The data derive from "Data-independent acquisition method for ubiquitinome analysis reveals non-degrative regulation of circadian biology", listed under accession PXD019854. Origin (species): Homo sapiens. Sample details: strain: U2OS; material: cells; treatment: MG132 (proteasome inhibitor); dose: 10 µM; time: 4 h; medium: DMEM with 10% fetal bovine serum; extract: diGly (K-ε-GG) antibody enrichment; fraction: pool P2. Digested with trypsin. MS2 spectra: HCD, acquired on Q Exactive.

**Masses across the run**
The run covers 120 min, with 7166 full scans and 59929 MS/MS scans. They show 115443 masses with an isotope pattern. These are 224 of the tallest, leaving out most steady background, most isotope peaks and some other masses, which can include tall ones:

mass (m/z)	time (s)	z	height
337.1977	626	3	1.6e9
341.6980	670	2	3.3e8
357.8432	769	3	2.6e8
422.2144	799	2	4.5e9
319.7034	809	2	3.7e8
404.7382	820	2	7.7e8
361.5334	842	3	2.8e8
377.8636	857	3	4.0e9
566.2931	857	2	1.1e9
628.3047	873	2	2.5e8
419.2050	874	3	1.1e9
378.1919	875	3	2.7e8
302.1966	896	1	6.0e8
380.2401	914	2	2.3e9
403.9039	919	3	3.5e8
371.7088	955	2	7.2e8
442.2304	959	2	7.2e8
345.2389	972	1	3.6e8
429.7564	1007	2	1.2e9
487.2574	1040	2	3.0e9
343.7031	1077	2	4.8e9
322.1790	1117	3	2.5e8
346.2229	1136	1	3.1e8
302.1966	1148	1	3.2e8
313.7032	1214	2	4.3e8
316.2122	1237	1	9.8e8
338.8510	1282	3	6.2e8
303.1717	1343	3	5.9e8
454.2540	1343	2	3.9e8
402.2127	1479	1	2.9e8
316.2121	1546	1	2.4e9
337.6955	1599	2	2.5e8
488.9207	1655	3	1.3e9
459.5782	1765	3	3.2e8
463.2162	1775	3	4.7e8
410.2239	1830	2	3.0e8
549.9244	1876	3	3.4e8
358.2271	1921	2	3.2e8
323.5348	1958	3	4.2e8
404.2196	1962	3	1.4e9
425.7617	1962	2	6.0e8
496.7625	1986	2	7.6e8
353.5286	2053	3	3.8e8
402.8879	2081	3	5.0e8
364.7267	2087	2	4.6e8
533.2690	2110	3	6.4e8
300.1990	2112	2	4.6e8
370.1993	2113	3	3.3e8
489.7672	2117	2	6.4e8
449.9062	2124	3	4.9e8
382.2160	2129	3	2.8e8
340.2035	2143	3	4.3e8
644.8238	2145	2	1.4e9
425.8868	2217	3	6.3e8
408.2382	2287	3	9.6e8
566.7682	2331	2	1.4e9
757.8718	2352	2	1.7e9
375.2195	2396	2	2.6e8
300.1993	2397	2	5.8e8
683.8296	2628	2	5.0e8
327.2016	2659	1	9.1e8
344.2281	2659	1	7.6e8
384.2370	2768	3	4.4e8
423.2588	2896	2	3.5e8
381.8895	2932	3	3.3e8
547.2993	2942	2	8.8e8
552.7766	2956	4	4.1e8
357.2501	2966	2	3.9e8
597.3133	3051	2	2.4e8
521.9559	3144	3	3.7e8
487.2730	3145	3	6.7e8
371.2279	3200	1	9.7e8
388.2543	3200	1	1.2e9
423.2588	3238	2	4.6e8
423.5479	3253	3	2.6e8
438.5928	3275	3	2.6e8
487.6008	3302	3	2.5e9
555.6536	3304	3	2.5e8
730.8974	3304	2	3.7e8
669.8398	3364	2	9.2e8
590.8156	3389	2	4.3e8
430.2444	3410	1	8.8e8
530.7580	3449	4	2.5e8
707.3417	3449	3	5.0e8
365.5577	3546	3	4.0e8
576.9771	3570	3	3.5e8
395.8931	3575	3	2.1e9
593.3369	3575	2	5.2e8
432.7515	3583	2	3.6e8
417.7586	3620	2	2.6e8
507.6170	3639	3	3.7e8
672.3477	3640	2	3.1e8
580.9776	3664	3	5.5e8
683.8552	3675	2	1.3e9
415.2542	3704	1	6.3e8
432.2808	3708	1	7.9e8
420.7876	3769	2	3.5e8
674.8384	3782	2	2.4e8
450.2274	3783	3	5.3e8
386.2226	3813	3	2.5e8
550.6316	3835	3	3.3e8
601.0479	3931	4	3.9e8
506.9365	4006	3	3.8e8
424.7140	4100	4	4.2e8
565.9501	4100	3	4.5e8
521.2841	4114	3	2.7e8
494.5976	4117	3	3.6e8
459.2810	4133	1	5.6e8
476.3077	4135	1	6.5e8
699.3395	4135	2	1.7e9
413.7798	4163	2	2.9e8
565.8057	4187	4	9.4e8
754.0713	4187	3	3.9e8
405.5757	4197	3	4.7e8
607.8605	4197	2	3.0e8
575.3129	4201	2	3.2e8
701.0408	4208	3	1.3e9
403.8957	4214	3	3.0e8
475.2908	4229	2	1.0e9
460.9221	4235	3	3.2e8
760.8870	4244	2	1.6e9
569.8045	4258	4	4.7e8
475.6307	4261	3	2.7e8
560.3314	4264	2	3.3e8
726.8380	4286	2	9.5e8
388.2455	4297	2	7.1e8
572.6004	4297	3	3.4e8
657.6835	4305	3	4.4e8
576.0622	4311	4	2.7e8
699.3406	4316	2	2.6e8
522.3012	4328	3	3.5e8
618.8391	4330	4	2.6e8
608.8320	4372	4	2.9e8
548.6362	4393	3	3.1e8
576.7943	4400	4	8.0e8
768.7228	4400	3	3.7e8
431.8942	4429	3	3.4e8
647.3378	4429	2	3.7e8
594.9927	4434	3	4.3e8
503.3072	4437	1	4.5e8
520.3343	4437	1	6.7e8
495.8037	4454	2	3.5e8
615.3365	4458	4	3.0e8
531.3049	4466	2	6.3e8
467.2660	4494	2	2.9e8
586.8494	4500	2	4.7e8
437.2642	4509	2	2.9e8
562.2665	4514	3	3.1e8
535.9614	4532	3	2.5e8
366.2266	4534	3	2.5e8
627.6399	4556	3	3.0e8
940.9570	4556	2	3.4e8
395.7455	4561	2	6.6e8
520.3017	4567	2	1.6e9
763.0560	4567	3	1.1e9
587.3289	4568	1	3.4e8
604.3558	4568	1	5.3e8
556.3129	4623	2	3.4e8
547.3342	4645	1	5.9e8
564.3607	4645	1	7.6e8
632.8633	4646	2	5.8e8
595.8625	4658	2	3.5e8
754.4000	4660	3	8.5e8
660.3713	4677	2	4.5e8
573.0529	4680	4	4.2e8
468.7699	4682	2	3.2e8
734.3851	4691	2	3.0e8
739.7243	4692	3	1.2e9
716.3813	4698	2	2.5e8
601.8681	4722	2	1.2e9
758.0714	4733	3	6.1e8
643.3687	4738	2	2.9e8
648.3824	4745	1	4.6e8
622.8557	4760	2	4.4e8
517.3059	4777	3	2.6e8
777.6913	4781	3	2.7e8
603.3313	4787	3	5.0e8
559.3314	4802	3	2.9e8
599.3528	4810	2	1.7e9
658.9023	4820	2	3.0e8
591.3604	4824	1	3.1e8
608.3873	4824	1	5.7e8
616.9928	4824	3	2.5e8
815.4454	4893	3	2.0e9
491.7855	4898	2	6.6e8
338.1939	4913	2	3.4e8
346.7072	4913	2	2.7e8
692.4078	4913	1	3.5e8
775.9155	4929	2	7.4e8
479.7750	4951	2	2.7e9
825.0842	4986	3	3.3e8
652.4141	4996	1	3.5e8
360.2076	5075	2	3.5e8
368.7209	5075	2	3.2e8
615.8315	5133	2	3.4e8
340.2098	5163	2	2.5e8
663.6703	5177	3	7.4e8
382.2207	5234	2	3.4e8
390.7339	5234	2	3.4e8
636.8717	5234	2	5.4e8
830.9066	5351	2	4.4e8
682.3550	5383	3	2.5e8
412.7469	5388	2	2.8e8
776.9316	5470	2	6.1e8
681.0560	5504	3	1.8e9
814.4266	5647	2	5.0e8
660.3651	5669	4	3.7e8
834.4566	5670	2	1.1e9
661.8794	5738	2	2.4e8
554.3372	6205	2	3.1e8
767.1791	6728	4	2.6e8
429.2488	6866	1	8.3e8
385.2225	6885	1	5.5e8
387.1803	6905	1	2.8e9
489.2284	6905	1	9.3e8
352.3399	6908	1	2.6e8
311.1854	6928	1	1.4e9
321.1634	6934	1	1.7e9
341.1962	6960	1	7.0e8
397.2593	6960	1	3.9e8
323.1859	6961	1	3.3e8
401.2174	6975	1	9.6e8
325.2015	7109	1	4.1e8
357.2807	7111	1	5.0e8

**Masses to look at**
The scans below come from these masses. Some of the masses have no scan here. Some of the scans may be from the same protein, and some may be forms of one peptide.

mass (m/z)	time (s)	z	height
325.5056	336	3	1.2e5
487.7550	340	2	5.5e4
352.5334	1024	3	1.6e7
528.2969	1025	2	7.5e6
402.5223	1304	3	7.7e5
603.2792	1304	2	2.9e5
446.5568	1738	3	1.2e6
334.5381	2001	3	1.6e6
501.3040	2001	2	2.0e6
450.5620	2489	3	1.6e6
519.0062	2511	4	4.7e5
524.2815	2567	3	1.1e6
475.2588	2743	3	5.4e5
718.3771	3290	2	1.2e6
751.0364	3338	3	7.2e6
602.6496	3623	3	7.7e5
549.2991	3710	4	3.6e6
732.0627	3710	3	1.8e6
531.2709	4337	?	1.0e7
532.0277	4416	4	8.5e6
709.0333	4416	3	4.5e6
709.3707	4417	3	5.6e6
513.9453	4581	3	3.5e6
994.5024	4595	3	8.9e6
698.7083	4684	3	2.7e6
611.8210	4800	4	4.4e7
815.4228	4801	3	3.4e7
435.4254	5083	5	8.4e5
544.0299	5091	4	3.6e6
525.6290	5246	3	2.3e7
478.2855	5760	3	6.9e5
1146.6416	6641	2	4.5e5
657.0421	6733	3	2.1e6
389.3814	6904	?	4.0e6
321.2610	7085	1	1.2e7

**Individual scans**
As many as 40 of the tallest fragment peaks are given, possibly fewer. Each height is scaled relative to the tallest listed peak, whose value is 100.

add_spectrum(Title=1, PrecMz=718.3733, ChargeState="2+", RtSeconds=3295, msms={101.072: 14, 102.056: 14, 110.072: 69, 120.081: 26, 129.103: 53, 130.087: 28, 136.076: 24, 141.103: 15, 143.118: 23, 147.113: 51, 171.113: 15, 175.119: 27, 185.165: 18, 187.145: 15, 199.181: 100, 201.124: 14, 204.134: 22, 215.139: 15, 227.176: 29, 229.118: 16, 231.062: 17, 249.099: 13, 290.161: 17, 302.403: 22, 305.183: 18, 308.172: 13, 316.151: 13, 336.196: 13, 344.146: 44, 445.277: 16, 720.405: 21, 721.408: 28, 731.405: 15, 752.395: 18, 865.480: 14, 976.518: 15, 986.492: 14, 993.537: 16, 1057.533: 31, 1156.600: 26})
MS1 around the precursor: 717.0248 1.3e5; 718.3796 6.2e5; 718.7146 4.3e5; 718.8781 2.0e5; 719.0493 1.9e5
Peptide call: DDIVQLK[+114.0429]EAYK (prob. 99%)
Source protein: tRNA pseudouridine synthase Pus10 (PUS10, Q3MIT2)
Interpreted peaks:
ion	m/z
y1 +K	147.113
y5	752.395
y6 +L	865.480
y7 +Q	993.537
b2 +DD	231.062
b3 +I	344.146
y1-H2O	129.103
y1-NH3	130.087
y7-NH3	976.518
a3	316.151
imm(Q)	101.072
imm(E)	102.056
imm(Y)	136.076

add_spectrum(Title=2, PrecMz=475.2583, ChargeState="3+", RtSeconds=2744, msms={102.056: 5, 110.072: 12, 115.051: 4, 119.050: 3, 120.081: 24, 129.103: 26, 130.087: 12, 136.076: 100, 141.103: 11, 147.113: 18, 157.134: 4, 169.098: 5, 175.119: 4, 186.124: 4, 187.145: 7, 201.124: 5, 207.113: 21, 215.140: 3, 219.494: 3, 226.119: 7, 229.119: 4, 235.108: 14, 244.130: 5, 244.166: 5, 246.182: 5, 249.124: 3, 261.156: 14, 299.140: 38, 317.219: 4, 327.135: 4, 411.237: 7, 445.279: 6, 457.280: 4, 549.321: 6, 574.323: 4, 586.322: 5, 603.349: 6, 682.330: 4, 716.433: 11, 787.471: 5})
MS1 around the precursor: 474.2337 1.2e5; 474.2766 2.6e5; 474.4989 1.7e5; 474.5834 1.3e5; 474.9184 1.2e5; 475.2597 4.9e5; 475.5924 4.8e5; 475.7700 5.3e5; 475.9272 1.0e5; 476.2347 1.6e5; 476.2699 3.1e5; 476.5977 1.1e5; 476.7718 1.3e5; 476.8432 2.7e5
Peptide call: YYPAK[+114.0429]IEAINK (prob. 99%)
Source protein: PHD finger protein 20-like protein 1 (PHF20L1, A8MW92)
Interpreted peaks:
ion	m/z
y1 +K	147.113
y2 +N	261.156
y4 +AI	445.279
y5 +E	574.323
y9++	549.321
b2 +YY	327.135
y1-H2O	129.103
y1-NH3	130.087
y2-NH3	244.130
a2	299.140
internal PA-CO	141.103
internal PA	169.098
internal PAK[+114.0429]	411.237
imm(E)	102.056
imm(Y)	136.076

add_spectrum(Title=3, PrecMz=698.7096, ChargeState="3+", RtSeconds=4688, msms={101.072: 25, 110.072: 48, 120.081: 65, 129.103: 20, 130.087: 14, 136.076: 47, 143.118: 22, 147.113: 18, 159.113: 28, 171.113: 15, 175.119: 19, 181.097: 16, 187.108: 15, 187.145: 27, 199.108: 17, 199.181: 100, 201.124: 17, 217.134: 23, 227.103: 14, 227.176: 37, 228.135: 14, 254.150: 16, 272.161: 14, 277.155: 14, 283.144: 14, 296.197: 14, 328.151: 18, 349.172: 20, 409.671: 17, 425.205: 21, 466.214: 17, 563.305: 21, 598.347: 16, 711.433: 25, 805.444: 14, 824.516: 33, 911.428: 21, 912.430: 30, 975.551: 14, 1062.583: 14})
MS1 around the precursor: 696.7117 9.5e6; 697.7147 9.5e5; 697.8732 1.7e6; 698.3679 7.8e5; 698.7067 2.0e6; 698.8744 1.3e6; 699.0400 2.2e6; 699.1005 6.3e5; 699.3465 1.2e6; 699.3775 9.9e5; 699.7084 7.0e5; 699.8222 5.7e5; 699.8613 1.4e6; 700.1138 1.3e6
Peptide call: LLSVQQDFTSGLK[+114.0429]TLSDK (prob. 90%)
Source protein: Dysbindin (DTNBP1, Q96EV8)
Interpreted peaks:
ion	m/z
y1 +K	147.113
y3 +SD	349.172
y5 +TL	563.305
y6 +K[+114.0429]	805.444
y8 +GL	975.551
y9 +S	1062.583
b2 +LL	227.176
y1-H2O	129.103
y1-NH3	130.087
b3-H2O	296.197
a2	199.181
imm(Q)	101.072
imm(F)	120.081

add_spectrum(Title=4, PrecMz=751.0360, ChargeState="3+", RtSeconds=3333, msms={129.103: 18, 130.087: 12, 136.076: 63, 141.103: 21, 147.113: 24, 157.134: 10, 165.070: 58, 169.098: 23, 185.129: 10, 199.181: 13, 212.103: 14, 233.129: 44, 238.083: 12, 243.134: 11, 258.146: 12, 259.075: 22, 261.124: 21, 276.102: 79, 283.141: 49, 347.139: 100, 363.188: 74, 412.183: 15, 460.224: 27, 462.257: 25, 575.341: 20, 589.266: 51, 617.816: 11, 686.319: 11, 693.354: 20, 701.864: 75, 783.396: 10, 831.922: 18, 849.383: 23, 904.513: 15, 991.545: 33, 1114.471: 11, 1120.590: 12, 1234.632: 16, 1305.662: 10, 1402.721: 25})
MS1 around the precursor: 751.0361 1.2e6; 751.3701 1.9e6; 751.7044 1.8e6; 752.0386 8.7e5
Peptide call: M[+15.9949]QALEPYPANESSK[+114.0429]LVSEK (prob. 99%)
Source protein: mRNA cap guanine-N(7) methyltransferase (RNMT, O43148)
Interpreted peaks:
ion	m/z
y1 +K	147.113
y3 +SE	363.188
y4 +V	462.257
y5 +L	575.341
y7 +SK[+114.0429]	904.513
y8 +S	991.545
y9 +E	1120.590
y10 +N	1234.632
y10++	617.816
y11 +A	1305.662
y12 +P	1402.721
y12++	701.864
y13++ +Y	783.396
y14++ +P	831.922
b2 +M[+15.9949]Q	276.102
b3 +A	347.139
b4 +L	460.224
b5 +E	589.266
b6 +P	686.319
b7 +Y	849.383
y1-H2O	129.103
y1-NH3	130.087
y2-H2O	258.146
y12-NH3++	693.354
b2-CH4SO	212.103
b2-NH3	259.075
b3-CH4SO	283.141
internal PA-CO	141.103
internal AL-CO	157.134
internal PA	169.098
internal AL	185.129
internal PY-CO	233.129
internal LE	243.134
internal PY	261.124
internal PANE	412.183
imm(Y)	136.076

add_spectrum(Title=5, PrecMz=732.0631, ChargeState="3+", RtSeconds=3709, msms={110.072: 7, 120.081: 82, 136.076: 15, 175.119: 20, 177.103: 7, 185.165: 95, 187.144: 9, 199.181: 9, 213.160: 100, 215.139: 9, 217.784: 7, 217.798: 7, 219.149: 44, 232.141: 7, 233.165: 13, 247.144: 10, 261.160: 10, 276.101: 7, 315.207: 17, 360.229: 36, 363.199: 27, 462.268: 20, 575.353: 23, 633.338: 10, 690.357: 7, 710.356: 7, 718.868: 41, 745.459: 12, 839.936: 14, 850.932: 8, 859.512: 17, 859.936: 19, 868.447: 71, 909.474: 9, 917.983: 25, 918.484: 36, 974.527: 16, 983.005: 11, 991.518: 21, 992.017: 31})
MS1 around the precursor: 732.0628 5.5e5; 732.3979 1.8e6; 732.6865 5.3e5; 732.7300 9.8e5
Peptide call: VLFVGK[+114.0429]GNGPHDNGIIVSTR (prob. 99%)
Source protein: Plexin-B2 (PLXNB2, O15031)
Interpreted peaks:
ion	m/z
y1 +R	175.119
y3 +ST	363.199
y4 +V	462.268
y5 +I	575.353
y7 +GI	745.459
y9 +DN	974.527
y12++ +GPH	633.338
y13++ +N	690.357
y14++ +G	718.868
y15++ +K[+114.0429]	839.936
y16++ +G	868.447
y17++ +V	917.983
y18++ +F	991.518
b2 +VL	213.160
b3 +F	360.229
y14-NH3++	710.356
y16-NH3++	859.936
y17-NH3++	909.474
y18-NH3++	983.005
a2	185.165
internal FV-CO	219.149
internal LF-CO	233.165
internal FV	247.144
internal LF	261.160
imm(H)	110.072
imm(F)	120.081
y17++ isotope	918.484
y18++ isotope	992.017

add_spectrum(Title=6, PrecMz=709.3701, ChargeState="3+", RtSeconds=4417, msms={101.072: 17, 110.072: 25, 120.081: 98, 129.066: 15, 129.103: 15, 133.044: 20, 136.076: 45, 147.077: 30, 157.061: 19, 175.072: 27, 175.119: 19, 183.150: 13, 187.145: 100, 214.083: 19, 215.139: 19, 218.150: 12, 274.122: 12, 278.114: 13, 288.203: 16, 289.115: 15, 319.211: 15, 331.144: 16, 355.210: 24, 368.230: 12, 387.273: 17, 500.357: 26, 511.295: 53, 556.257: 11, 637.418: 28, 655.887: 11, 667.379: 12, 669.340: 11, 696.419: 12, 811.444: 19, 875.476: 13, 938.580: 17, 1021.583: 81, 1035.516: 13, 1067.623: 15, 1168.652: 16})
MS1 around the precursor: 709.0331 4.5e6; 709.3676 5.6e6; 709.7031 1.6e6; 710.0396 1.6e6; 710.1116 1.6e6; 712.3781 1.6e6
Peptide call: SSGGPGAGLC[+57.0215]LFPLDK[+114.0429]VHAK as its M+1 isotope (prob. 90%)
Source protein: Plexin-B2 (PLXNB2, O15031)
Interpreted peaks:
ion	m/z
y2 +AK	218.150
y3 +H	355.210
y5 +K[+114.0429]V	696.419
y6 +D	811.444
y8 +PL	1021.583
y8++	511.295
y9 +F	1168.652
b2 +SS	175.072
b4 +GG	289.115
y1-H2O	129.103
b2-H2O	157.061
b3-H2O	214.083
a2	147.077
internal GA-CO	101.072
internal GA	129.066
internal LC[+57.0215]	274.122
internal GLC[+57.0215]	331.144
internal PGAGLC[+57.0215]	556.257
internal PLDK[+114.0429]V	667.379
imm(H)	110.072
imm(F)	120.081
imm(C(cam))	133.044

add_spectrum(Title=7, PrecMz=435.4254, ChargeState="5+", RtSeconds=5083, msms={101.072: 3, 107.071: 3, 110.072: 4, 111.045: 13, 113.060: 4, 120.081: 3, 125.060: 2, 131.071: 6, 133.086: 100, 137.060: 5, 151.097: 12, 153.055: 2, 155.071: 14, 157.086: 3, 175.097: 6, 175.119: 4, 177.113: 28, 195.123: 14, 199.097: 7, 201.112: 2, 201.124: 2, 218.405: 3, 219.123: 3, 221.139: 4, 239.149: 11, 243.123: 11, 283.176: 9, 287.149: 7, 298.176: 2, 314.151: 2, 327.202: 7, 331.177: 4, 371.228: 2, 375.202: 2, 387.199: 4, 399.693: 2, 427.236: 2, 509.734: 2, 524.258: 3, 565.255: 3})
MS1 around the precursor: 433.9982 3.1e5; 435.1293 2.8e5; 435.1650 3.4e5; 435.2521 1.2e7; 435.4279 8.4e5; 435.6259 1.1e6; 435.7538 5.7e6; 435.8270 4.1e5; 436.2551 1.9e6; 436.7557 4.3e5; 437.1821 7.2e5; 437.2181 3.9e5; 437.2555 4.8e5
Peptide call: FPSLLQEVLQGYHHHPDR (prob. 90%)
Source protein: Transcription factor 20 (TCF20, Q9UGU0)
Interpreted peaks:
ion	m/z
y1 +R	175.119
y3 +PD	387.199
y4 +H	524.258
y6++ +HH	399.693
y8++ +GY	509.734
y9-NH3++	565.255
b3-H2O	314.151
b4-H2O	427.236
imm(Q)	101.072
imm(H)	110.072
imm(F)	120.081

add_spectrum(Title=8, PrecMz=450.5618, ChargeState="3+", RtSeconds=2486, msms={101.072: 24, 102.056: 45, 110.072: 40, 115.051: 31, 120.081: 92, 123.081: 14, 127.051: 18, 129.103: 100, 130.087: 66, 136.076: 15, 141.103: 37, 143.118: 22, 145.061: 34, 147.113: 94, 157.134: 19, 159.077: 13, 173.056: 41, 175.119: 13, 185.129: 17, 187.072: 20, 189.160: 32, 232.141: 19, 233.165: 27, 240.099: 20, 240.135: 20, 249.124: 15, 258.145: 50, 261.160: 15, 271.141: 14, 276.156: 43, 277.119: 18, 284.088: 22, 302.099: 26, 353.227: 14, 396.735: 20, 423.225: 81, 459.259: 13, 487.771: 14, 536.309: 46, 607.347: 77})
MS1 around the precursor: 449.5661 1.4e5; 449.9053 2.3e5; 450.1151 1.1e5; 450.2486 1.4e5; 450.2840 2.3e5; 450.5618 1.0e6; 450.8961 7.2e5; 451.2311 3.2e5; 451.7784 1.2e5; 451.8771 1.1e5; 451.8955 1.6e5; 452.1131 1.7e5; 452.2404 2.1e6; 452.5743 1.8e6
Peptide call: DGEQAK[+114.0429]ALFEK (prob. 99%)
Source protein: Volume-regulated anion channel subunit LRRC8D (LRRC8D, Q7L1W4)
Interpreted peaks:
ion	m/z
y1 +K	147.113
y2 +E	276.156
y3 +F	423.225
y4 +L	536.309
y5 +A	607.347
b2 +DG	173.056
b3 +E	302.099
y1-H2O	129.103
y1-NH3	130.087
y2-H2O	258.145
b3-H2O	284.088
a2	145.061
internal AL-CO	157.134
internal GE-CO	159.077
internal AL	185.129
internal GE	187.072
internal LF-CO	233.165
internal FE-CO	249.124
internal LF	261.160
internal FE	277.119
imm(Q)	101.072
imm(E)	102.056
imm(F)	120.081

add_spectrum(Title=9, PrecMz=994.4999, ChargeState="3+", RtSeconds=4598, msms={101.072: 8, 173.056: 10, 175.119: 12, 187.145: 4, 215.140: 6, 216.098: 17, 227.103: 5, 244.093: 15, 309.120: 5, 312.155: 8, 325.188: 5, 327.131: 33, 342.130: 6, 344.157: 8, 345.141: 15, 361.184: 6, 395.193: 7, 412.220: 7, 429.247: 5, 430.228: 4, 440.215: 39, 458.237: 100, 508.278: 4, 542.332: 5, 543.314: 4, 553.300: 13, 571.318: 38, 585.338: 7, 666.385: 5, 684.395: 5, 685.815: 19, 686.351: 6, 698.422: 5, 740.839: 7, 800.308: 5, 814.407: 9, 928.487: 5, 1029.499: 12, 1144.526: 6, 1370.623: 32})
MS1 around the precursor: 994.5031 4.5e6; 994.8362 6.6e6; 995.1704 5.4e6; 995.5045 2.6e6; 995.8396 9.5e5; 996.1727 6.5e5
Peptide call: DGATLILSK[+114.0429]VGVSQQPEDSQQDLPGER (prob. 99%)
Source protein: Plexin-B2 (PLXNB2, O15031)
Interpreted peaks:
ion	m/z
y1 +R	175.119
y3 +GE	361.184
y4 +P	458.237
y6 +DL	686.351
y7 +Q	814.407
y9 +SQ	1029.499
y10 +D	1144.526
y12 +PE	1370.623
y12++	685.815
b2 +DG	173.056
b3 +A	244.093
b4 +T	345.141
b7 +LIL	684.395
b11++	585.338
y3-NH3	344.157
y13-H2O++	740.839
b4-H2O	327.131
b5-H2O	440.215
b6-H2O	553.300
b7-H2O	666.385
a3	216.098
internal TL-CO	187.145
internal TL	215.140
internal PE	227.103
internal PED	342.130
internal SK[+114.0429]V	429.247
internal LSK[+114.0429]V	542.332
imm(Q)	101.072

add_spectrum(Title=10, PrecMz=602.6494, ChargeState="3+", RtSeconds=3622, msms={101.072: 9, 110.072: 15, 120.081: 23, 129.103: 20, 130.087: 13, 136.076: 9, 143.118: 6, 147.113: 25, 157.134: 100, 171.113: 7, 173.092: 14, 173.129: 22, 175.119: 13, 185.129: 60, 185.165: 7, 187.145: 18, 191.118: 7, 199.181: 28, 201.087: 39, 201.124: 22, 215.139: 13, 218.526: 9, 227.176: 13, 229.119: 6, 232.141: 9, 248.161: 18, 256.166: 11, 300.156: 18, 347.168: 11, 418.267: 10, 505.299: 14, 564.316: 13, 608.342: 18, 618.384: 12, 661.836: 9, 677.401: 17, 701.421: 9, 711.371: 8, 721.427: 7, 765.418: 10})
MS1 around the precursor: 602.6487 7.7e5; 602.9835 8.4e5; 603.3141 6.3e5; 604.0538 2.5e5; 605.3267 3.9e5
Peptide call: ALAEVADEK[+114.0429]M[+15.9949]LSGLTK (prob. 99%)
Source protein: Condensin complex subunit 2 (NCAPH, Q15003)
Interpreted peaks:
ion	m/z
y1 +K	147.113
y2 +T	248.161
y4 +GL	418.267
y5 +S	505.299
y6 +L	618.384
y7 +M[+15.9949]	765.418
y11++	661.836
y12++ +V	711.371
b2 +AL	185.129
b3 +A	256.166
y1-H2O	129.103
y1-NH3	130.087
y4-NH3++	201.124
y7-CH4SO	701.421
a2	157.134
internal VA-CO	143.118
internal VA	171.113
internal AE-CO	173.092
internal LT-CO	187.145
internal AE	201.087
internal LT	215.139
internal EV	229.119
internal AEV	300.156

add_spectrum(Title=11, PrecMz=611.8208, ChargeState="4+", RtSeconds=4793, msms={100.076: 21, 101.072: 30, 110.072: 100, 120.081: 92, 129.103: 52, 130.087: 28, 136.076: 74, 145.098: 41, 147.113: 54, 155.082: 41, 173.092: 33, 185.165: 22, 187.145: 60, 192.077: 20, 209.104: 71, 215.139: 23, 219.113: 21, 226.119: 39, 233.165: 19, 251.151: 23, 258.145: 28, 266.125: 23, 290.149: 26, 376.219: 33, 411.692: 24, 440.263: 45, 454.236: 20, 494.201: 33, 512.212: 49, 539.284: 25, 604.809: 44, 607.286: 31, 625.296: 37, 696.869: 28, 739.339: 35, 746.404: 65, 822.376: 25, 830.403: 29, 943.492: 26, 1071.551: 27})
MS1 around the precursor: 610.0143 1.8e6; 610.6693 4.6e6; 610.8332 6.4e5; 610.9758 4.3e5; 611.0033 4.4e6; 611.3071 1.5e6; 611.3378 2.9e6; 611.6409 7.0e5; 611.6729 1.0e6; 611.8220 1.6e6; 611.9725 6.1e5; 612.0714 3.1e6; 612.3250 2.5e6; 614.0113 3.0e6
Peptide call: AHTDSLNTLVALHQLYQYTQK (prob. 99%)
Source protein: Plexin-B2 (PLXNB2, O15031)
Interpreted peaks:
ion	m/z
y1 +K	147.113
y3 +TQ	376.219
y4 +Y	539.284
y6 +YQ	830.403
y7 +L	943.492
y8 +Q	1071.551
y9++ +H	604.809
y11++ +AL	696.869
y12++ +V	746.404
b2 +AH	209.104
b5 +TDS	512.212
b6 +L	625.296
b7 +N	739.339
y1-H2O	129.103
y1-NH3	130.087
y2-NH3	258.145
b5-H2O	494.201
b6-H2O	607.286
b8-H2O	822.376
b8-H2O++	411.692
internal TL-CO	187.145
internal TL	215.139
internal LH	251.151
internal HQ	266.125
imm(Q)	101.072
imm(H)	110.072
imm(Y)	136.076

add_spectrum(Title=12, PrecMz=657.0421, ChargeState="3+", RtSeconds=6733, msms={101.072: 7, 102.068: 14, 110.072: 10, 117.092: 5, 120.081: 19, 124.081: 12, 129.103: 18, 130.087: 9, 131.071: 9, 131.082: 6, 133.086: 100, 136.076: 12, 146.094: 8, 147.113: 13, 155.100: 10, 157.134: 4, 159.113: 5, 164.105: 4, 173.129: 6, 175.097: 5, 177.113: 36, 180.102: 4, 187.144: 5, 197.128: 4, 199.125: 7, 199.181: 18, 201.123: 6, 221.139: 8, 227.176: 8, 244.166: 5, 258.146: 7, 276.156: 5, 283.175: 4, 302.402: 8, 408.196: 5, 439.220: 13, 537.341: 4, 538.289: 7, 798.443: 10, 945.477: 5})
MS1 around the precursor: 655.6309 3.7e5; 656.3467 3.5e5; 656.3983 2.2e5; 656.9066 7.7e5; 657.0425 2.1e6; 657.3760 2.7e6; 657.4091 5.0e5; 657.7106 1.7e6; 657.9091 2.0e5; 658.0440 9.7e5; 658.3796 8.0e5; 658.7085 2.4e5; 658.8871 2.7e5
Peptide call: LLQTVLTAALM[+15.9949]FLVYEK (prob. 90%)
Source protein: Peroxisomal membrane protein PMP34 (SLC25A17, O43808)
Interpreted peaks:
ion	m/z
y1 +K	147.113
y2 +E	276.156
y3 +Y	439.220
y4 +V	538.289
y6 +FL	798.443
y7 +M[+15.9949]	945.477
b2 +LL	227.176
y1-H2O	129.103
y1-NH3	130.087
y2-H2O	258.146
b5-H2O	537.341
a2	199.181
internal LM[+15.9949]F	408.196
imm(Q)	101.072
imm(F)	120.081
imm(Y)	136.076

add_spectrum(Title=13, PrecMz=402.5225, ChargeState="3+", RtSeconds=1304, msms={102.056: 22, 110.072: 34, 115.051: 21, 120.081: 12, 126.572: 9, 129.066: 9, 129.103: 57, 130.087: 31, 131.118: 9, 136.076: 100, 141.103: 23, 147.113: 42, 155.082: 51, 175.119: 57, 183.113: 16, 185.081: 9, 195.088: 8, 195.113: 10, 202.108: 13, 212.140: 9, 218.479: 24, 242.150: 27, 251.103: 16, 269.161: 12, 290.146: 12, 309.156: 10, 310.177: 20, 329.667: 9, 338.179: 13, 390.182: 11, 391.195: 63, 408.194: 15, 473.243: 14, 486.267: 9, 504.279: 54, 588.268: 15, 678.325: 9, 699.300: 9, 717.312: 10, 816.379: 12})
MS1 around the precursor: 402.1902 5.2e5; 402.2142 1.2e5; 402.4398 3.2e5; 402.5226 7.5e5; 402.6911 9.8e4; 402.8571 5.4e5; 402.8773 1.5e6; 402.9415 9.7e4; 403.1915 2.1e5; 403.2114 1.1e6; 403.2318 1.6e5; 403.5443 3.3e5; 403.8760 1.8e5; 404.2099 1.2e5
Peptide call: K[+114.0429]M[+15.9949]VEDYYK (prob. 99%)
Source protein: Plexin-B2 (PLXNB2, O15031)
Interpreted peaks:
ion	m/z
y1 +K	147.113
y2 +Y	310.177
y3 +Y	473.243
y4 +D	588.268
y5 +E	717.312
y6 +V	816.379
b2 +K[+114.0429]M[+15.9949]	390.182
y1-H2O	129.103
y1-NH3	130.087
y5-H2O	699.300
imm(E)	102.056
imm(Y)	136.076

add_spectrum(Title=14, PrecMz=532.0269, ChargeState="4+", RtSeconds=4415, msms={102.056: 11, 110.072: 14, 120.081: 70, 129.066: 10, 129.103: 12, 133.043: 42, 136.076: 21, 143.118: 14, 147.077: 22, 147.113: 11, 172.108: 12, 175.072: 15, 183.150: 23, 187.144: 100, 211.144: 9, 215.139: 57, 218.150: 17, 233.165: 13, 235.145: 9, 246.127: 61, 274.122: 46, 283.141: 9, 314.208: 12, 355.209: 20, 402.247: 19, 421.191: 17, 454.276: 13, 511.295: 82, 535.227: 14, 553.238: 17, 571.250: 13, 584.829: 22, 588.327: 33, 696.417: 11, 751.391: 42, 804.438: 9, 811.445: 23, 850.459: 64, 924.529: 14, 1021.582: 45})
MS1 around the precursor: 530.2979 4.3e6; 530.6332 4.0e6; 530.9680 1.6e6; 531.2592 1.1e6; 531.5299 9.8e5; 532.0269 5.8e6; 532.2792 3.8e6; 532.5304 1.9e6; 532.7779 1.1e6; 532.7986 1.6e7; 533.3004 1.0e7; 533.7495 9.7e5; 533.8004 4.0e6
Peptide call: SSGGPGAGLC[+57.0215]LFPLDK[+114.0429]VHAK (prob. 99%)
Source protein: Plexin-B2 (PLXNB2, O15031)
Interpreted peaks:
ion	m/z
y1 +K	147.113
y2 +A	218.150
y3 +H	355.209
y4 +V	454.276
y5 +K[+114.0429]	696.417
y6 +D	811.445
y7 +L	924.529
y8 +P	1021.582
y8++	511.295
y9++ +F	584.829
b2 +SS	175.072
b8	571.250
y1-H2O	129.103
b8-H2O	553.238
a2	147.077
internal GPGA	283.141
internal C[+57.0215]LF	421.191
internal PLDK[+114.0429]VH	804.438
imm(H)	110.072
imm(F)	120.081
imm(C(cam))	133.043
Looks chimeric with: TIVYWGIGR (2+), giving b2 215.139, b3 314.208, y4 402.247, y5 588.327, y6 751.391, y7 850.459

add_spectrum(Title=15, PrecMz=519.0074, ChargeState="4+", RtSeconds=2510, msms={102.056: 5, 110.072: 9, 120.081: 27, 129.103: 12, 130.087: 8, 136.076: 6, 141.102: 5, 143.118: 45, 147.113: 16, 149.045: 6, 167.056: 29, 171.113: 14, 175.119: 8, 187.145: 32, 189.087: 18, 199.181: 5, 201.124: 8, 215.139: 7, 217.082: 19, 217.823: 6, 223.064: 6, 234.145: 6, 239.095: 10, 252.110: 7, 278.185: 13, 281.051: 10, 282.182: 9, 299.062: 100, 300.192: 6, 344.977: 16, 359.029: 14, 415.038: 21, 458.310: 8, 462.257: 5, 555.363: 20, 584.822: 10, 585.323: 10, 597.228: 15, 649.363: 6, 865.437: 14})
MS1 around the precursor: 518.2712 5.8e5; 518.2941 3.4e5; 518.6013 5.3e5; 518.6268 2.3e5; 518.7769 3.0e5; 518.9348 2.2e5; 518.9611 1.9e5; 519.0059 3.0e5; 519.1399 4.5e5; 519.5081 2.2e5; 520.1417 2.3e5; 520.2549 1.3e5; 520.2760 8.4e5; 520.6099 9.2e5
Peptide call: NHETDVNFQGK[+114.0429]NLDTVK (prob. 75%)
Source protein: Plexin-B2 (PLXNB2, O15031), if the peptide is right
Interpreted peaks:
ion	m/z
y1 +K	147.113
y4 +DTV	462.257
b2 +NH	252.110
b5 +ETD	597.228
y1-H2O	129.103
y1-NH3	130.087
imm(E)	102.056
imm(H)	110.072
imm(F)	120.081

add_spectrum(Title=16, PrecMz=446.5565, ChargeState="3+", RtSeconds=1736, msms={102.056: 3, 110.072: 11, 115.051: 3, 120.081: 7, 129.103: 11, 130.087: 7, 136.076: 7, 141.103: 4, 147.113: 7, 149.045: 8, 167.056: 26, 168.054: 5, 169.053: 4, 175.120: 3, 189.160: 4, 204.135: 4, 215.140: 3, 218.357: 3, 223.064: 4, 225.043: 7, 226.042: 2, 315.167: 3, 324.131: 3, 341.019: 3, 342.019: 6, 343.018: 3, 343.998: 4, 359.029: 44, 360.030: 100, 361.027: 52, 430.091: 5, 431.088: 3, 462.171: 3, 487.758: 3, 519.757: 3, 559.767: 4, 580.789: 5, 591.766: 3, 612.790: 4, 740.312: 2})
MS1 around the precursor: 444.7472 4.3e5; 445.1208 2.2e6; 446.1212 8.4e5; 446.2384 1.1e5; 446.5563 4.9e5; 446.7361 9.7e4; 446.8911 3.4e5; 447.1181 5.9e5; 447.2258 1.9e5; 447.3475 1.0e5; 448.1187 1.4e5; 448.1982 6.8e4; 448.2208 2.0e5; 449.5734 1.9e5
Peptide call: IEK[+114.0429]IDYEEGK (prob. 90%)
Source protein: PHD finger protein 20-like protein 1 (PHF20L1, A8MW92)
Interpreted peaks:
ion	m/z
y1 +K	147.113
y2 +G	204.135
y6	740.312
y9++ +EK[+114.0429]I	612.790
y1-H2O	129.103
y1-NH3	130.087
y3-H2O	315.167
a2	215.140
imm(E)	102.056
imm(Y)	136.076

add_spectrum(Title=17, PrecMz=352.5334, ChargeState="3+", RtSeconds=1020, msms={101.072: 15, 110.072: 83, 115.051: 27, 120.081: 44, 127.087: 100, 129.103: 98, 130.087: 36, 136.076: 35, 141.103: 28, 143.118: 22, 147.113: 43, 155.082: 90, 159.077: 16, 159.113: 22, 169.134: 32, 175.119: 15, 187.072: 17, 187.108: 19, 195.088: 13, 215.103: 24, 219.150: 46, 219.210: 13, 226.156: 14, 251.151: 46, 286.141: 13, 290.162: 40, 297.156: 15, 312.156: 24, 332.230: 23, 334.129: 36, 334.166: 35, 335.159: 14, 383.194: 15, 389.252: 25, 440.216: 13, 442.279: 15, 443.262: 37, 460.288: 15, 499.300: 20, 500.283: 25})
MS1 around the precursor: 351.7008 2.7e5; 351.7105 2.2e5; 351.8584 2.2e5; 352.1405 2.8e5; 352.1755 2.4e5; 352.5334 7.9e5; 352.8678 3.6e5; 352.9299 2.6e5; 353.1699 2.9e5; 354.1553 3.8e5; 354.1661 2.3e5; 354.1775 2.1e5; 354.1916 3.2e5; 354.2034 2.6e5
Peptide call: GPVDAVQK[+114.0429]K (prob. 99%)
Source protein: Plexin-B2 (PLXNB2, O15031)
Interpreted peaks:
ion	m/z
y1 +K	147.113
y2 +K[+114.0429]	389.252
b2 +GP	155.082
b5 +VDA	440.216
y1-H2O	129.103
y1-NH3	130.087
y3-H2O	499.300
y3-NH3	500.283
a2	127.087
a3	226.156
internal VDA	286.141
internal PVD	312.156
internal PVDA	383.194
imm(Q)	101.072

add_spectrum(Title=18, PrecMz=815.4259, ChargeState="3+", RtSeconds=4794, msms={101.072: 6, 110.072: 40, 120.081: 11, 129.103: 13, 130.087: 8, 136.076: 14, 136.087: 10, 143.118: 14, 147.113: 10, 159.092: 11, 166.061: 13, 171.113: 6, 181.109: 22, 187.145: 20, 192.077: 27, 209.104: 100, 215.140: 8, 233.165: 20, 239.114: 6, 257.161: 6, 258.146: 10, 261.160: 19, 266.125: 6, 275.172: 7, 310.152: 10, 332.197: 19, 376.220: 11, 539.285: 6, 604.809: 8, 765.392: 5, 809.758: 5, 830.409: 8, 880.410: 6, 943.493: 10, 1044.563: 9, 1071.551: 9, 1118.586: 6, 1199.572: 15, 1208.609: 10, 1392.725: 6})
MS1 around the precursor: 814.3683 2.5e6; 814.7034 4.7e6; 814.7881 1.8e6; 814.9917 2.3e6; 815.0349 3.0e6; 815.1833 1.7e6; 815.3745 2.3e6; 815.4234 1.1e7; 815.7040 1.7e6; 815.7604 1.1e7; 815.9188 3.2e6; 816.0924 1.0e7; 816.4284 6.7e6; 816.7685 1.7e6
Same neutral mass as scan 11, at another charge and at about the same time. Shared peaks include scan 11's b2, y1, y3, y4, y6, y7, y8 and y9++.
Peptide call: AHTDSLNTLVALHQLYQYTQK (prob. 99%)
Source protein: Plexin-B2 (PLXNB2, O15031)
Interpreted peaks:
ion	m/z
y1 +K	147.113
y2 +Q	275.172
y3 +T	376.220
y4 +Y	539.285
y6 +YQ	830.409
y7 +L	943.493
y8 +Q	1071.551
y9 +H	1208.609
y9++	604.809
y11 +AL	1392.725
y19++	1118.586
b2 +AH	209.104
b3 +T	310.152
y1-H2O	129.103
y1-NH3	130.087
y2-H2O	257.161
y2-NH3	258.146
a2	181.109
precursor-NH3+++	809.758
internal VA-CO	143.118
internal VA	171.113
internal TL-CO	187.145
internal TL	215.140
internal HT	239.114
internal HQ	266.125
imm(Q)	101.072
imm(H)	110.072
imm(Y)	136.076

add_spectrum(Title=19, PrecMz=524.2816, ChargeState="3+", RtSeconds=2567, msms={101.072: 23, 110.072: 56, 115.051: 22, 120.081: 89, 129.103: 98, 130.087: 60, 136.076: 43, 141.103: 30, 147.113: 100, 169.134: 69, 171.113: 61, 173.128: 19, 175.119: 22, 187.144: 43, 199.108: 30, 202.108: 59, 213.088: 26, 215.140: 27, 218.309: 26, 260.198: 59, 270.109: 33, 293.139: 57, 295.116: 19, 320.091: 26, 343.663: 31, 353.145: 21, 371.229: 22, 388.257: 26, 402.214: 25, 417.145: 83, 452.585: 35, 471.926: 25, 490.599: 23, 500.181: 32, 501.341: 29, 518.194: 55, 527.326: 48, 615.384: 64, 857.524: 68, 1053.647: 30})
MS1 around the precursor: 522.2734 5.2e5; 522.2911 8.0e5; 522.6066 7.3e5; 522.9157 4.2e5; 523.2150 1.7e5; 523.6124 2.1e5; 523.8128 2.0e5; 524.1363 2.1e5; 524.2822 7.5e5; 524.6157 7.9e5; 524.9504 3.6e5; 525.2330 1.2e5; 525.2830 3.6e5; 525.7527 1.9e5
Peptide call: TPDGM[+15.9949]PVK[+114.0429]NLQLK (prob. 99%)
Source protein: RNA-binding protein 6 (RBM6, P78332)
Interpreted peaks:
ion	m/z
y1 +K	147.113
y2 +L	260.198
y3 +Q	388.257
y4 +L	501.341
y5 +N	615.384
y6 +K[+114.0429]	857.524
y8 +PV	1053.647
y8++	527.326
y12+++	490.599
b2 +TP	199.108
b5 +DGM[+15.9949]	518.194
y1-H2O	129.103
y1-NH3	130.087
y3-NH3	371.229
b4-H2O	353.145
b5-H2O	500.181
a2	171.113
internal PD	213.088
internal PDG	270.109
internal DGM[+15.9949]	320.091
internal PDGM[+15.9949]	417.145
imm(Q)	101.072

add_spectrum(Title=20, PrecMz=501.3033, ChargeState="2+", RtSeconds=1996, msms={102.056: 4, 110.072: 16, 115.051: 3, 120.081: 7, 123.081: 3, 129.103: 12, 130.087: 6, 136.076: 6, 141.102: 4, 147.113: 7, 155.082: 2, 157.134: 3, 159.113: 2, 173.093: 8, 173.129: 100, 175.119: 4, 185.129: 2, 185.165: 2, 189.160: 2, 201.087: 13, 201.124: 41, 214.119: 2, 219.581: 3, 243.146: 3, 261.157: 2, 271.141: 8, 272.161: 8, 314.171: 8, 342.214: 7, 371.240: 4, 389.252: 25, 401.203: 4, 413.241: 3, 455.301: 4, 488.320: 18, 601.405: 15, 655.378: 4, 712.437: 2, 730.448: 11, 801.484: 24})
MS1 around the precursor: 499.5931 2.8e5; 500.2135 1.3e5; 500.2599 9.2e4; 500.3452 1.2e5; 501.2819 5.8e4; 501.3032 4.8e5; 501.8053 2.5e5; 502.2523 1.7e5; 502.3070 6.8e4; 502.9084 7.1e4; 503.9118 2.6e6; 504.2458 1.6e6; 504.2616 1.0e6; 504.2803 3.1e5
Peptide call: SLAEIVK[+114.0429]K (prob. 95%)
Source protein: V-type proton ATPase subunit C 1 (ATP6V1C1, P21283)
Interpreted peaks:
ion	m/z
y1 +K	147.113
y2 +K[+114.0429]	389.252
y3 +V	488.320
y4 +I	601.405
y5 +E	730.448
y6 +A	801.484
b2 +SL	201.124
b3 +A	272.161
b4 +E	401.203
y1-H2O	129.103
y1-NH3	130.087
y2-H2O	371.240
y5-H2O	712.437
a2	173.129
internal LA-CO	157.134
internal AE-CO	173.093
internal LA	185.129
internal AE	201.087
internal LAE	314.171
internal VK[+114.0429]	342.214
internal AEIV	413.241
internal IVK[+114.0429]	455.301
imm(E)	102.056

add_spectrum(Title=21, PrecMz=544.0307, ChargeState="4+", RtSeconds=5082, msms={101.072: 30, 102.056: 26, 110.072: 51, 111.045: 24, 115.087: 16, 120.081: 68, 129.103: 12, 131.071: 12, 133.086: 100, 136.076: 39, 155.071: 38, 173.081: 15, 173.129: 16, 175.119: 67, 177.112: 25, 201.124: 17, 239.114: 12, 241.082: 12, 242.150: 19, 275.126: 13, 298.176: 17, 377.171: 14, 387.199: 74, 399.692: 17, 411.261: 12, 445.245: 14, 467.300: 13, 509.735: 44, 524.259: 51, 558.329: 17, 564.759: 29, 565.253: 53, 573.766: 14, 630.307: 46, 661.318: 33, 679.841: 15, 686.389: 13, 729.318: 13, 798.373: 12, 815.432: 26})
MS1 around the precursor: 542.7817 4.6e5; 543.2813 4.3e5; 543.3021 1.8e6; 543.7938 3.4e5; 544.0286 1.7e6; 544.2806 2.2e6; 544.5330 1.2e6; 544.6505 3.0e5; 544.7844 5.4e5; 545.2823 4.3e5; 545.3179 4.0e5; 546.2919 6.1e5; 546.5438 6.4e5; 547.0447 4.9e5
Same neutral mass as scan 7, in a different charge state and at about the same time. The peaks in common include that scan's y1, y3, y4, y6++ and y8++.
Peptide call: FPSLLQEVLQGYHHHPDR (prob. 99%)
Source protein: Transcription factor 20 (TCF20, Q9UGU0)
Interpreted peaks:
ion	m/z
y1 +R	175.119
y3 +PD	387.199
y4 +H	524.259
y5 +H	661.318
y6 +H	798.373
y6++	399.692
y8++ +GY	509.735
y9++ +Q	573.766
y10++ +L	630.307
y11++ +V	679.841
b4	445.245
b5 +L	558.329
b6 +Q	686.389
b7 +E	815.432
y9-H2O++	564.759
y9-NH3++	565.253
internal SL-CO	173.129
internal SL	201.124
internal LQ	242.150
internal HH	275.126
internal PSL	298.176
internal PSLL	411.261
imm(Q)	101.072
imm(E)	102.056
imm(H)	110.072
imm(F)	120.081
imm(Y)	136.076

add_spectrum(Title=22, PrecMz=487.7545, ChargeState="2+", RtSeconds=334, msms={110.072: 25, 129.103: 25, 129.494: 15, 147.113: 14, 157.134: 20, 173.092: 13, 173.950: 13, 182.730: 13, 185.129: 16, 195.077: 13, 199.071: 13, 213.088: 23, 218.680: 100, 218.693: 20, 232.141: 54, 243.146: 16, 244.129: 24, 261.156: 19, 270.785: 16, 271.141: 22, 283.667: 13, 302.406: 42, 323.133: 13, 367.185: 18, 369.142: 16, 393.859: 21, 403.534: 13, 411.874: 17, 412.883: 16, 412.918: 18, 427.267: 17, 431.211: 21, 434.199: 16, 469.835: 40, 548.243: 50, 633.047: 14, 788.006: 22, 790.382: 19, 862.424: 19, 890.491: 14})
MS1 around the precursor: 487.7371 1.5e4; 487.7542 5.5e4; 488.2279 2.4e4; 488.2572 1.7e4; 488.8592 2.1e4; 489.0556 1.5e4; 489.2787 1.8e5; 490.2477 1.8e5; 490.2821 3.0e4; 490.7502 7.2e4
Peptide call: IAK[+114.0429]NSDGR (prob. 85%)
Source protein: Zinc finger protein 480 (ZNF480, Q8WV37)
Interpreted peaks:
ion	m/z
y2 +GR	232.141
y4 +SD	434.199
y5 +N	548.243
y6 +K[+114.0429]	790.382
y7++ +A	431.211
b2 +IA	185.129
b3 +K[+114.0429]	427.267
a2	157.134

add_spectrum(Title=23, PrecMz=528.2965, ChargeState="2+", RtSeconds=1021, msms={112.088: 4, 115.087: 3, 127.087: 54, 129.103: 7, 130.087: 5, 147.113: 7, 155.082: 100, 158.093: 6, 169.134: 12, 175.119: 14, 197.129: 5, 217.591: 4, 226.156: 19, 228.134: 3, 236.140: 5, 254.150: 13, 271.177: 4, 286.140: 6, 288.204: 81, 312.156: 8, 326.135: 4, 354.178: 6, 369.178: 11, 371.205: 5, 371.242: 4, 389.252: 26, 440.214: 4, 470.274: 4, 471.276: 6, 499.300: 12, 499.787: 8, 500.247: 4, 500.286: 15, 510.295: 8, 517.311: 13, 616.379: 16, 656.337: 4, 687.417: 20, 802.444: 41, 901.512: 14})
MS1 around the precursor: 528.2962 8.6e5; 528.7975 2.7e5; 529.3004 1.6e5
The same neutral mass as scan 17, at another charge and at about the same time. Shared peaks include that scan's b2, b5, y1 and y2.
Peptide call: GPVDAVQK[+114.0429]K (prob. 99%)
Source protein: Plexin-B2 (PLXNB2, O15031)
Interpreted peaks:
ion	m/z
y1 +K	147.113
y2 +K[+114.0429]	389.252
y3 +Q	517.311
y4 +V	616.379
y5 +A	687.417
y6 +D	802.444
y7 +V	901.512
y8++ +P	499.787
b2 +GP	155.082
b3 +V	254.150
b4 +D	369.178
b5 +A	440.214
y1-H2O	129.103
y1-NH3	130.087
y2-H2O	371.242
y3-H2O	499.300
y3-NH3	500.286
b3-H2O	236.140
a2	127.087
a3	226.156
internal PV-CO	169.134
internal PV	197.129
internal VQ	228.134
internal VDA	286.140
internal PVD	312.156
internal QK[+114.0429]	371.205
internal VQK[+114.0429]	470.274

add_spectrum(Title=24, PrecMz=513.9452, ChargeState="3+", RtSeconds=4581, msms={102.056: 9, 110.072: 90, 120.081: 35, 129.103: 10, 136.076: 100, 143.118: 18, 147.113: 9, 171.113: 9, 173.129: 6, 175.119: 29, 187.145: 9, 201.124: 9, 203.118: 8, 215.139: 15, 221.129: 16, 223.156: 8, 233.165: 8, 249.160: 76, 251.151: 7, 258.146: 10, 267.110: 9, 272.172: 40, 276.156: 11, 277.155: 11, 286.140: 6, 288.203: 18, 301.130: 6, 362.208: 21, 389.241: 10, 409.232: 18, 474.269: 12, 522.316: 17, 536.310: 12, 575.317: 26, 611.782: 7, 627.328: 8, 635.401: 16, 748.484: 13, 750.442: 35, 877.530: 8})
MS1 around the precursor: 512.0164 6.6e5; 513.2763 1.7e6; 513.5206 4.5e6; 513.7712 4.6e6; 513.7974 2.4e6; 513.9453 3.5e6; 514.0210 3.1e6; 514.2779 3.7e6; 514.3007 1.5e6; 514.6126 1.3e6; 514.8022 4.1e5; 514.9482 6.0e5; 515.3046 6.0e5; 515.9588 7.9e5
Peptide call: TFK[+114.0429]VDFLTGEIR (prob. 90%)
Source protein: Protocadherin beta-8 (PCDHB8, Q9UN66)
Interpreted peaks:
ion	m/z
y1 +R	175.119
y2 +I	288.203
y4 +GE	474.269
y5 +T	575.317
y7-H2O++	409.232
a2	221.129
imm(E)	102.056
imm(F)	120.081
Looks chimeric with: M[+15.9949]FYHISLEHEILLHPR (4+), giving y2 272.172, y4 522.316, y5 635.401, y6 748.484, y7 877.530

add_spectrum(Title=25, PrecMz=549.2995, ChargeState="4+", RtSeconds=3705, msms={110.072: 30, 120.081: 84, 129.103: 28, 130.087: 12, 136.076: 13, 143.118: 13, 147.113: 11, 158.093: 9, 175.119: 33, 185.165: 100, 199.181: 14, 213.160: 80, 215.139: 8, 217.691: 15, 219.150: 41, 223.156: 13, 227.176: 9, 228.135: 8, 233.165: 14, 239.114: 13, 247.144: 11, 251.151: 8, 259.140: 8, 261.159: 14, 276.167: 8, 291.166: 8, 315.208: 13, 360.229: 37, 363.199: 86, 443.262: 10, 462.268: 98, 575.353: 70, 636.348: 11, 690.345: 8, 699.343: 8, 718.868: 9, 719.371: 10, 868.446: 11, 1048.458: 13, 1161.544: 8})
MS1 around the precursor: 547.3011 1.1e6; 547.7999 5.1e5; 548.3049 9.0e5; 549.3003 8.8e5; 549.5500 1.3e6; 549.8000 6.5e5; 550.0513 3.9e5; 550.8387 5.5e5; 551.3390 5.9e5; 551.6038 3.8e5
The same neutral mass as scan 5, at another charge and at about the same time. Shared peaks include scan 5's b2, b3, y1, y3, y4, y5, y14++ and y16++.
Peptide call: VLFVGK[+114.0429]GNGPHDNGIIVSTR (prob. 99%)
Source protein: Plexin-B2 (PLXNB2, O15031)
Interpreted peaks:
ion	m/z
y1 +R	175.119
y2 +T	276.167
y3 +S	363.199
y4 +V	462.268
y5 +I	575.353
y14++	718.868
y16++ +GK[+114.0429]	868.446
b2 +VL	213.160
b3 +F	360.229
y1-NH3	158.093
y2-NH3	259.140
a2	185.165
internal II-CO	199.181
internal FV-CO	219.150
internal II	227.176
internal LF-CO	233.165
internal FV	247.144
internal LF	261.159
imm(H)	110.072
imm(F)	120.081
y14++ isotope	719.371

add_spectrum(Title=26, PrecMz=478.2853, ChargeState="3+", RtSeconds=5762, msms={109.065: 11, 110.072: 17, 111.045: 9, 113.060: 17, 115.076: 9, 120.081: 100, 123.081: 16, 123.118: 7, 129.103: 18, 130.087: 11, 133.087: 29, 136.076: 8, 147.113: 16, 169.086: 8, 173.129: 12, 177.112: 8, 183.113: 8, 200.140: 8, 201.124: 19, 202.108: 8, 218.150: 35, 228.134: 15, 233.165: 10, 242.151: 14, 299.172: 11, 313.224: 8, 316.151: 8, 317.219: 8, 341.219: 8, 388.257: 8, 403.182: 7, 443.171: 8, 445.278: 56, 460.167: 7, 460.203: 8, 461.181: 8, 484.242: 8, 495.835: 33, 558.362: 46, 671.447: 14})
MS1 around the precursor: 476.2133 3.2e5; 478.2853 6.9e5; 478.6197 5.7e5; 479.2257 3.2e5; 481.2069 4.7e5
Peptide call: LSSLDVFIIGAVAK (prob. 99%)
Source protein: Peroxisomal membrane protein PMP34 (SLC25A17, O43808)
Interpreted peaks:
ion	m/z
y1 +K	147.113
y2 +A	218.150
y3 +V	317.219
y4 +A	388.257
y5 +G	445.278
y6 +I	558.362
y7 +I	671.447
b2 +LS	201.124
y1-H2O	129.103
y1-NH3	130.087
y2-H2O	200.140
b2-H2O	183.113
a2	173.129
internal GAV	228.134
internal IGA	242.151
internal GAVA	299.172
internal SLD	316.151
internal IGAV	341.219
internal SSLD	403.182
imm(F)	120.081

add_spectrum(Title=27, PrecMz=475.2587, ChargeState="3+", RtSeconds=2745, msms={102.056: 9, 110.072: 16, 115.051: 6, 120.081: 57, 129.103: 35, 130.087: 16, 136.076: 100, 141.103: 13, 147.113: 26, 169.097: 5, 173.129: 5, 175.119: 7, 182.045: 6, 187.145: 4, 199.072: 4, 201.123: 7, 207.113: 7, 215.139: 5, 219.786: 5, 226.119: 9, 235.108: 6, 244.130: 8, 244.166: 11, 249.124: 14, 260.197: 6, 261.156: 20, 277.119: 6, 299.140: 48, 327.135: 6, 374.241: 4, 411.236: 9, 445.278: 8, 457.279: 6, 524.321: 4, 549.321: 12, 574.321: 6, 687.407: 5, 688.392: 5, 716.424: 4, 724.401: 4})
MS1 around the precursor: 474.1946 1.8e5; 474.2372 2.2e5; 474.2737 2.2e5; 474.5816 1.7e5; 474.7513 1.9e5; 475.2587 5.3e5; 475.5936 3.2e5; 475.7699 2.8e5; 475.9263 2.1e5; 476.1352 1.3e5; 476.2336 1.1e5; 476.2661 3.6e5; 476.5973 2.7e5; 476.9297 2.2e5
The same precursor as scan 2 and at about the same time. The peaks in common include scan 2's b2, y1, y2, y4, y5 and y9++.
Peptide call: YYPAK[+114.0429]IEAINK (prob. 99%)
Source protein: PHD finger protein 20-like protein 1 (PHF20L1, A8MW92)
Interpreted peaks:
ion	m/z
y1 +K	147.113
y2 +N	261.156
y3 +I	374.241
y4 +A	445.278
y5 +E	574.321
y6 +I	687.407
y9++ +PAK[+114.0429]	549.321
b2 +YY	327.135
y1-H2O	129.103
y1-NH3	130.087
y2-NH3	244.130
a2	299.140
internal PA-CO	141.103
internal PA	169.097
internal PAK[+114.0429]	411.236
internal PAK[+114.0429]I	524.321
internal PAK[+114.0429]IEA	724.401
imm(E)	102.056
imm(Y)	136.076

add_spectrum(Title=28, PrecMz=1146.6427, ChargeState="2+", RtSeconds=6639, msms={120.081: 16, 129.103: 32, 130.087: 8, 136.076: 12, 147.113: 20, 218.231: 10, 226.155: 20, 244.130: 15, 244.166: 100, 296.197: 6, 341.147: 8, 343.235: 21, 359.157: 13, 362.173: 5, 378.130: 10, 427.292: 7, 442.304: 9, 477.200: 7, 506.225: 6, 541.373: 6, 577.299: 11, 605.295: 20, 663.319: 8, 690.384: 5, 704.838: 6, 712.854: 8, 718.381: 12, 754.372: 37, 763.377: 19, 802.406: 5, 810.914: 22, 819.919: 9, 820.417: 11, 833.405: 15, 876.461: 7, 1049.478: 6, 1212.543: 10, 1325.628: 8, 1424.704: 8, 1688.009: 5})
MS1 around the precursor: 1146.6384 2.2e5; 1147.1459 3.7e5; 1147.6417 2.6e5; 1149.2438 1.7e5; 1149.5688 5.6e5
Peptide call: KDDFVLDSEYLVTLLVVVPK (prob. 99%)
Source protein: V-type proton ATPase subunit C 1 (ATP6V1C1, P21283)
Interpreted peaks:
ion	m/z
y1 +K	147.113
y2 +P	244.166
y3 +V	343.235
y4 +V	442.304
y5 +V	541.373
b2 +KD	244.130
b3 +D	359.157
b4 +F	506.225
b5 +V	605.295
b6 +L	718.381
b7 +D	833.405
b9 +SE	1049.478
b10 +Y	1212.543
b11 +L	1325.628
b11++	663.319
b12 +V	1424.704
b12++	712.854
b13++ +T	763.377
b14++ +L	819.919
b15++ +L	876.461
y1-H2O	129.103
y1-NH3	130.087
y2-H2O	226.155
b3-H2O	341.147
b13-H2O++	754.372
b14-H2O++	810.914
a5	577.299
a6	690.384
internal VVP	296.197
internal DFV	362.173
internal DDF	378.130
internal LVTL	427.292
internal DDFV	477.200
imm(F)	120.081
imm(Y)	136.076
b14++ isotope	820.417

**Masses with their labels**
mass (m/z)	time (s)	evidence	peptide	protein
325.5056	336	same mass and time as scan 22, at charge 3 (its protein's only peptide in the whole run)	IAK[+114.0429]NSDGR	ZNF480 (rests on one peptide)
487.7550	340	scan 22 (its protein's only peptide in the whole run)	IAK[+114.0429]NSDGR	ZNF480 (rests on one peptide)
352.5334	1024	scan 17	GPVDAVQK[+114.0429]K	PLXNB2
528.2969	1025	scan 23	GPVDAVQK[+114.0429]K	PLXNB2
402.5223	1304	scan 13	K[+114.0429]M[+15.9949]VEDYYK	PLXNB2
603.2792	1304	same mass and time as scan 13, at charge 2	K[+114.0429]M[+15.9949]VEDYYK	PLXNB2
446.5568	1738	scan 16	IEK[+114.0429]IDYEEGK	PHF20L1
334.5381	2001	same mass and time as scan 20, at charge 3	SLAEIVK[+114.0429]K	ATP6V1C1
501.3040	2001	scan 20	SLAEIVK[+114.0429]K	ATP6V1C1
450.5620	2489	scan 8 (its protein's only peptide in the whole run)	DGEQAK[+114.0429]ALFEK	LRRC8D (rests on one peptide)
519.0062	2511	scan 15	NHETDVNFQGK[+114.0429]NLDTVK (uncertain)	PLXNB2, if the peptide is right
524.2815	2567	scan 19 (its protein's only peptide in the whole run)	TPDGM[+15.9949]PVK[+114.0429]NLQLK	RBM6 (rests on one peptide)
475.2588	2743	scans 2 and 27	YYPAK[+114.0429]IEAINK	PHF20L1
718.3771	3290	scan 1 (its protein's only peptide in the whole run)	DDIVQLK[+114.0429]EAYK	PUS10 (rests on one peptide)
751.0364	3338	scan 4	M[+15.9949]QALEPYPANESSK[+114.0429]LVSEK	RNMT
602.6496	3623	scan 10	ALAEVADEK[+114.0429]M[+15.9949]LSGLTK	NCAPH
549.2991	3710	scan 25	VLFVGK[+114.0429]GNGPHDNGIIVSTR	PLXNB2
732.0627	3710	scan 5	VLFVGK[+114.0429]GNGPHDNGIIVSTR	PLXNB2
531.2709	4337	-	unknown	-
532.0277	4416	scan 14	SSGGPGAGLC[+57.0215]LFPLDK[+114.0429]VHAK	PLXNB2
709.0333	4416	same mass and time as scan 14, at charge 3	SSGGPGAGLC[+57.0215]LFPLDK[+114.0429]VHAK	PLXNB2
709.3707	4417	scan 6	SSGGPGAGLC[+57.0215]LFPLDK[+114.0429]VHAK as its M+1 isotope	PLXNB2
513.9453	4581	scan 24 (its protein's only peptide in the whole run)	TFK[+114.0429]VDFLTGEIR	PCDHB8 (rests on one peptide)
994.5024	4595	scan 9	DGATLILSK[+114.0429]VGVSQQPEDSQQDLPGER	PLXNB2
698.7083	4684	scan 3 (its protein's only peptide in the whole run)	LLSVQQDFTSGLK[+114.0429]TLSDK	DTNBP1 (rests on one peptide)
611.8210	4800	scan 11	AHTDSLNTLVALHQLYQYTQK	PLXNB2
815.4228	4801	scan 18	AHTDSLNTLVALHQLYQYTQK	PLXNB2
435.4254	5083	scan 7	FPSLLQEVLQGYHHHPDR	TCF20
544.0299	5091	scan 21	FPSLLQEVLQGYHHHPDR	TCF20
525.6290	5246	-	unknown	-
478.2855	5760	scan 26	LSSLDVFIIGAVAK	SLC25A17
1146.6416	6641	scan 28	KDDFVLDSEYLVTLLVVVPK	ATP6V1C1
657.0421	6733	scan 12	LLQTVLTAALM[+15.9949]FLVYEK	SLC25A17
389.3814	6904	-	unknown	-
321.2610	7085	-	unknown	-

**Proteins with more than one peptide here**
- Scans 2, 16 and 27: 2 peptides of PHD finger protein 20-like protein 1 (PHF20L1, A8MW92). These scans cover residues 33-42 and 102-112 of its 1017 residues.
- Scans 5, 6, 9, 11, 13, 14, 17, 18, 23 and 25: 6 peptides of Plexin-B2 (PLXNB2, O15031). These scans cover residues 167-186, 303-322, 1435-1443, 1552-1578, 1750-1757 and 1780-1800 of its 1838 residues. Scan 15 may belong here too.
- Scans 12 and 26: 2 peptides of Peroxisomal membrane protein PMP34 (SLC25A17, O43808). These scans cover residues 200-213 and 274-290 of its 307 residues.
- Scans 20 and 28: 2 peptides of V-type proton ATPase subunit C 1 (ATP6V1C1, P21283). These scans cover residues 165-191 of its 382 residues.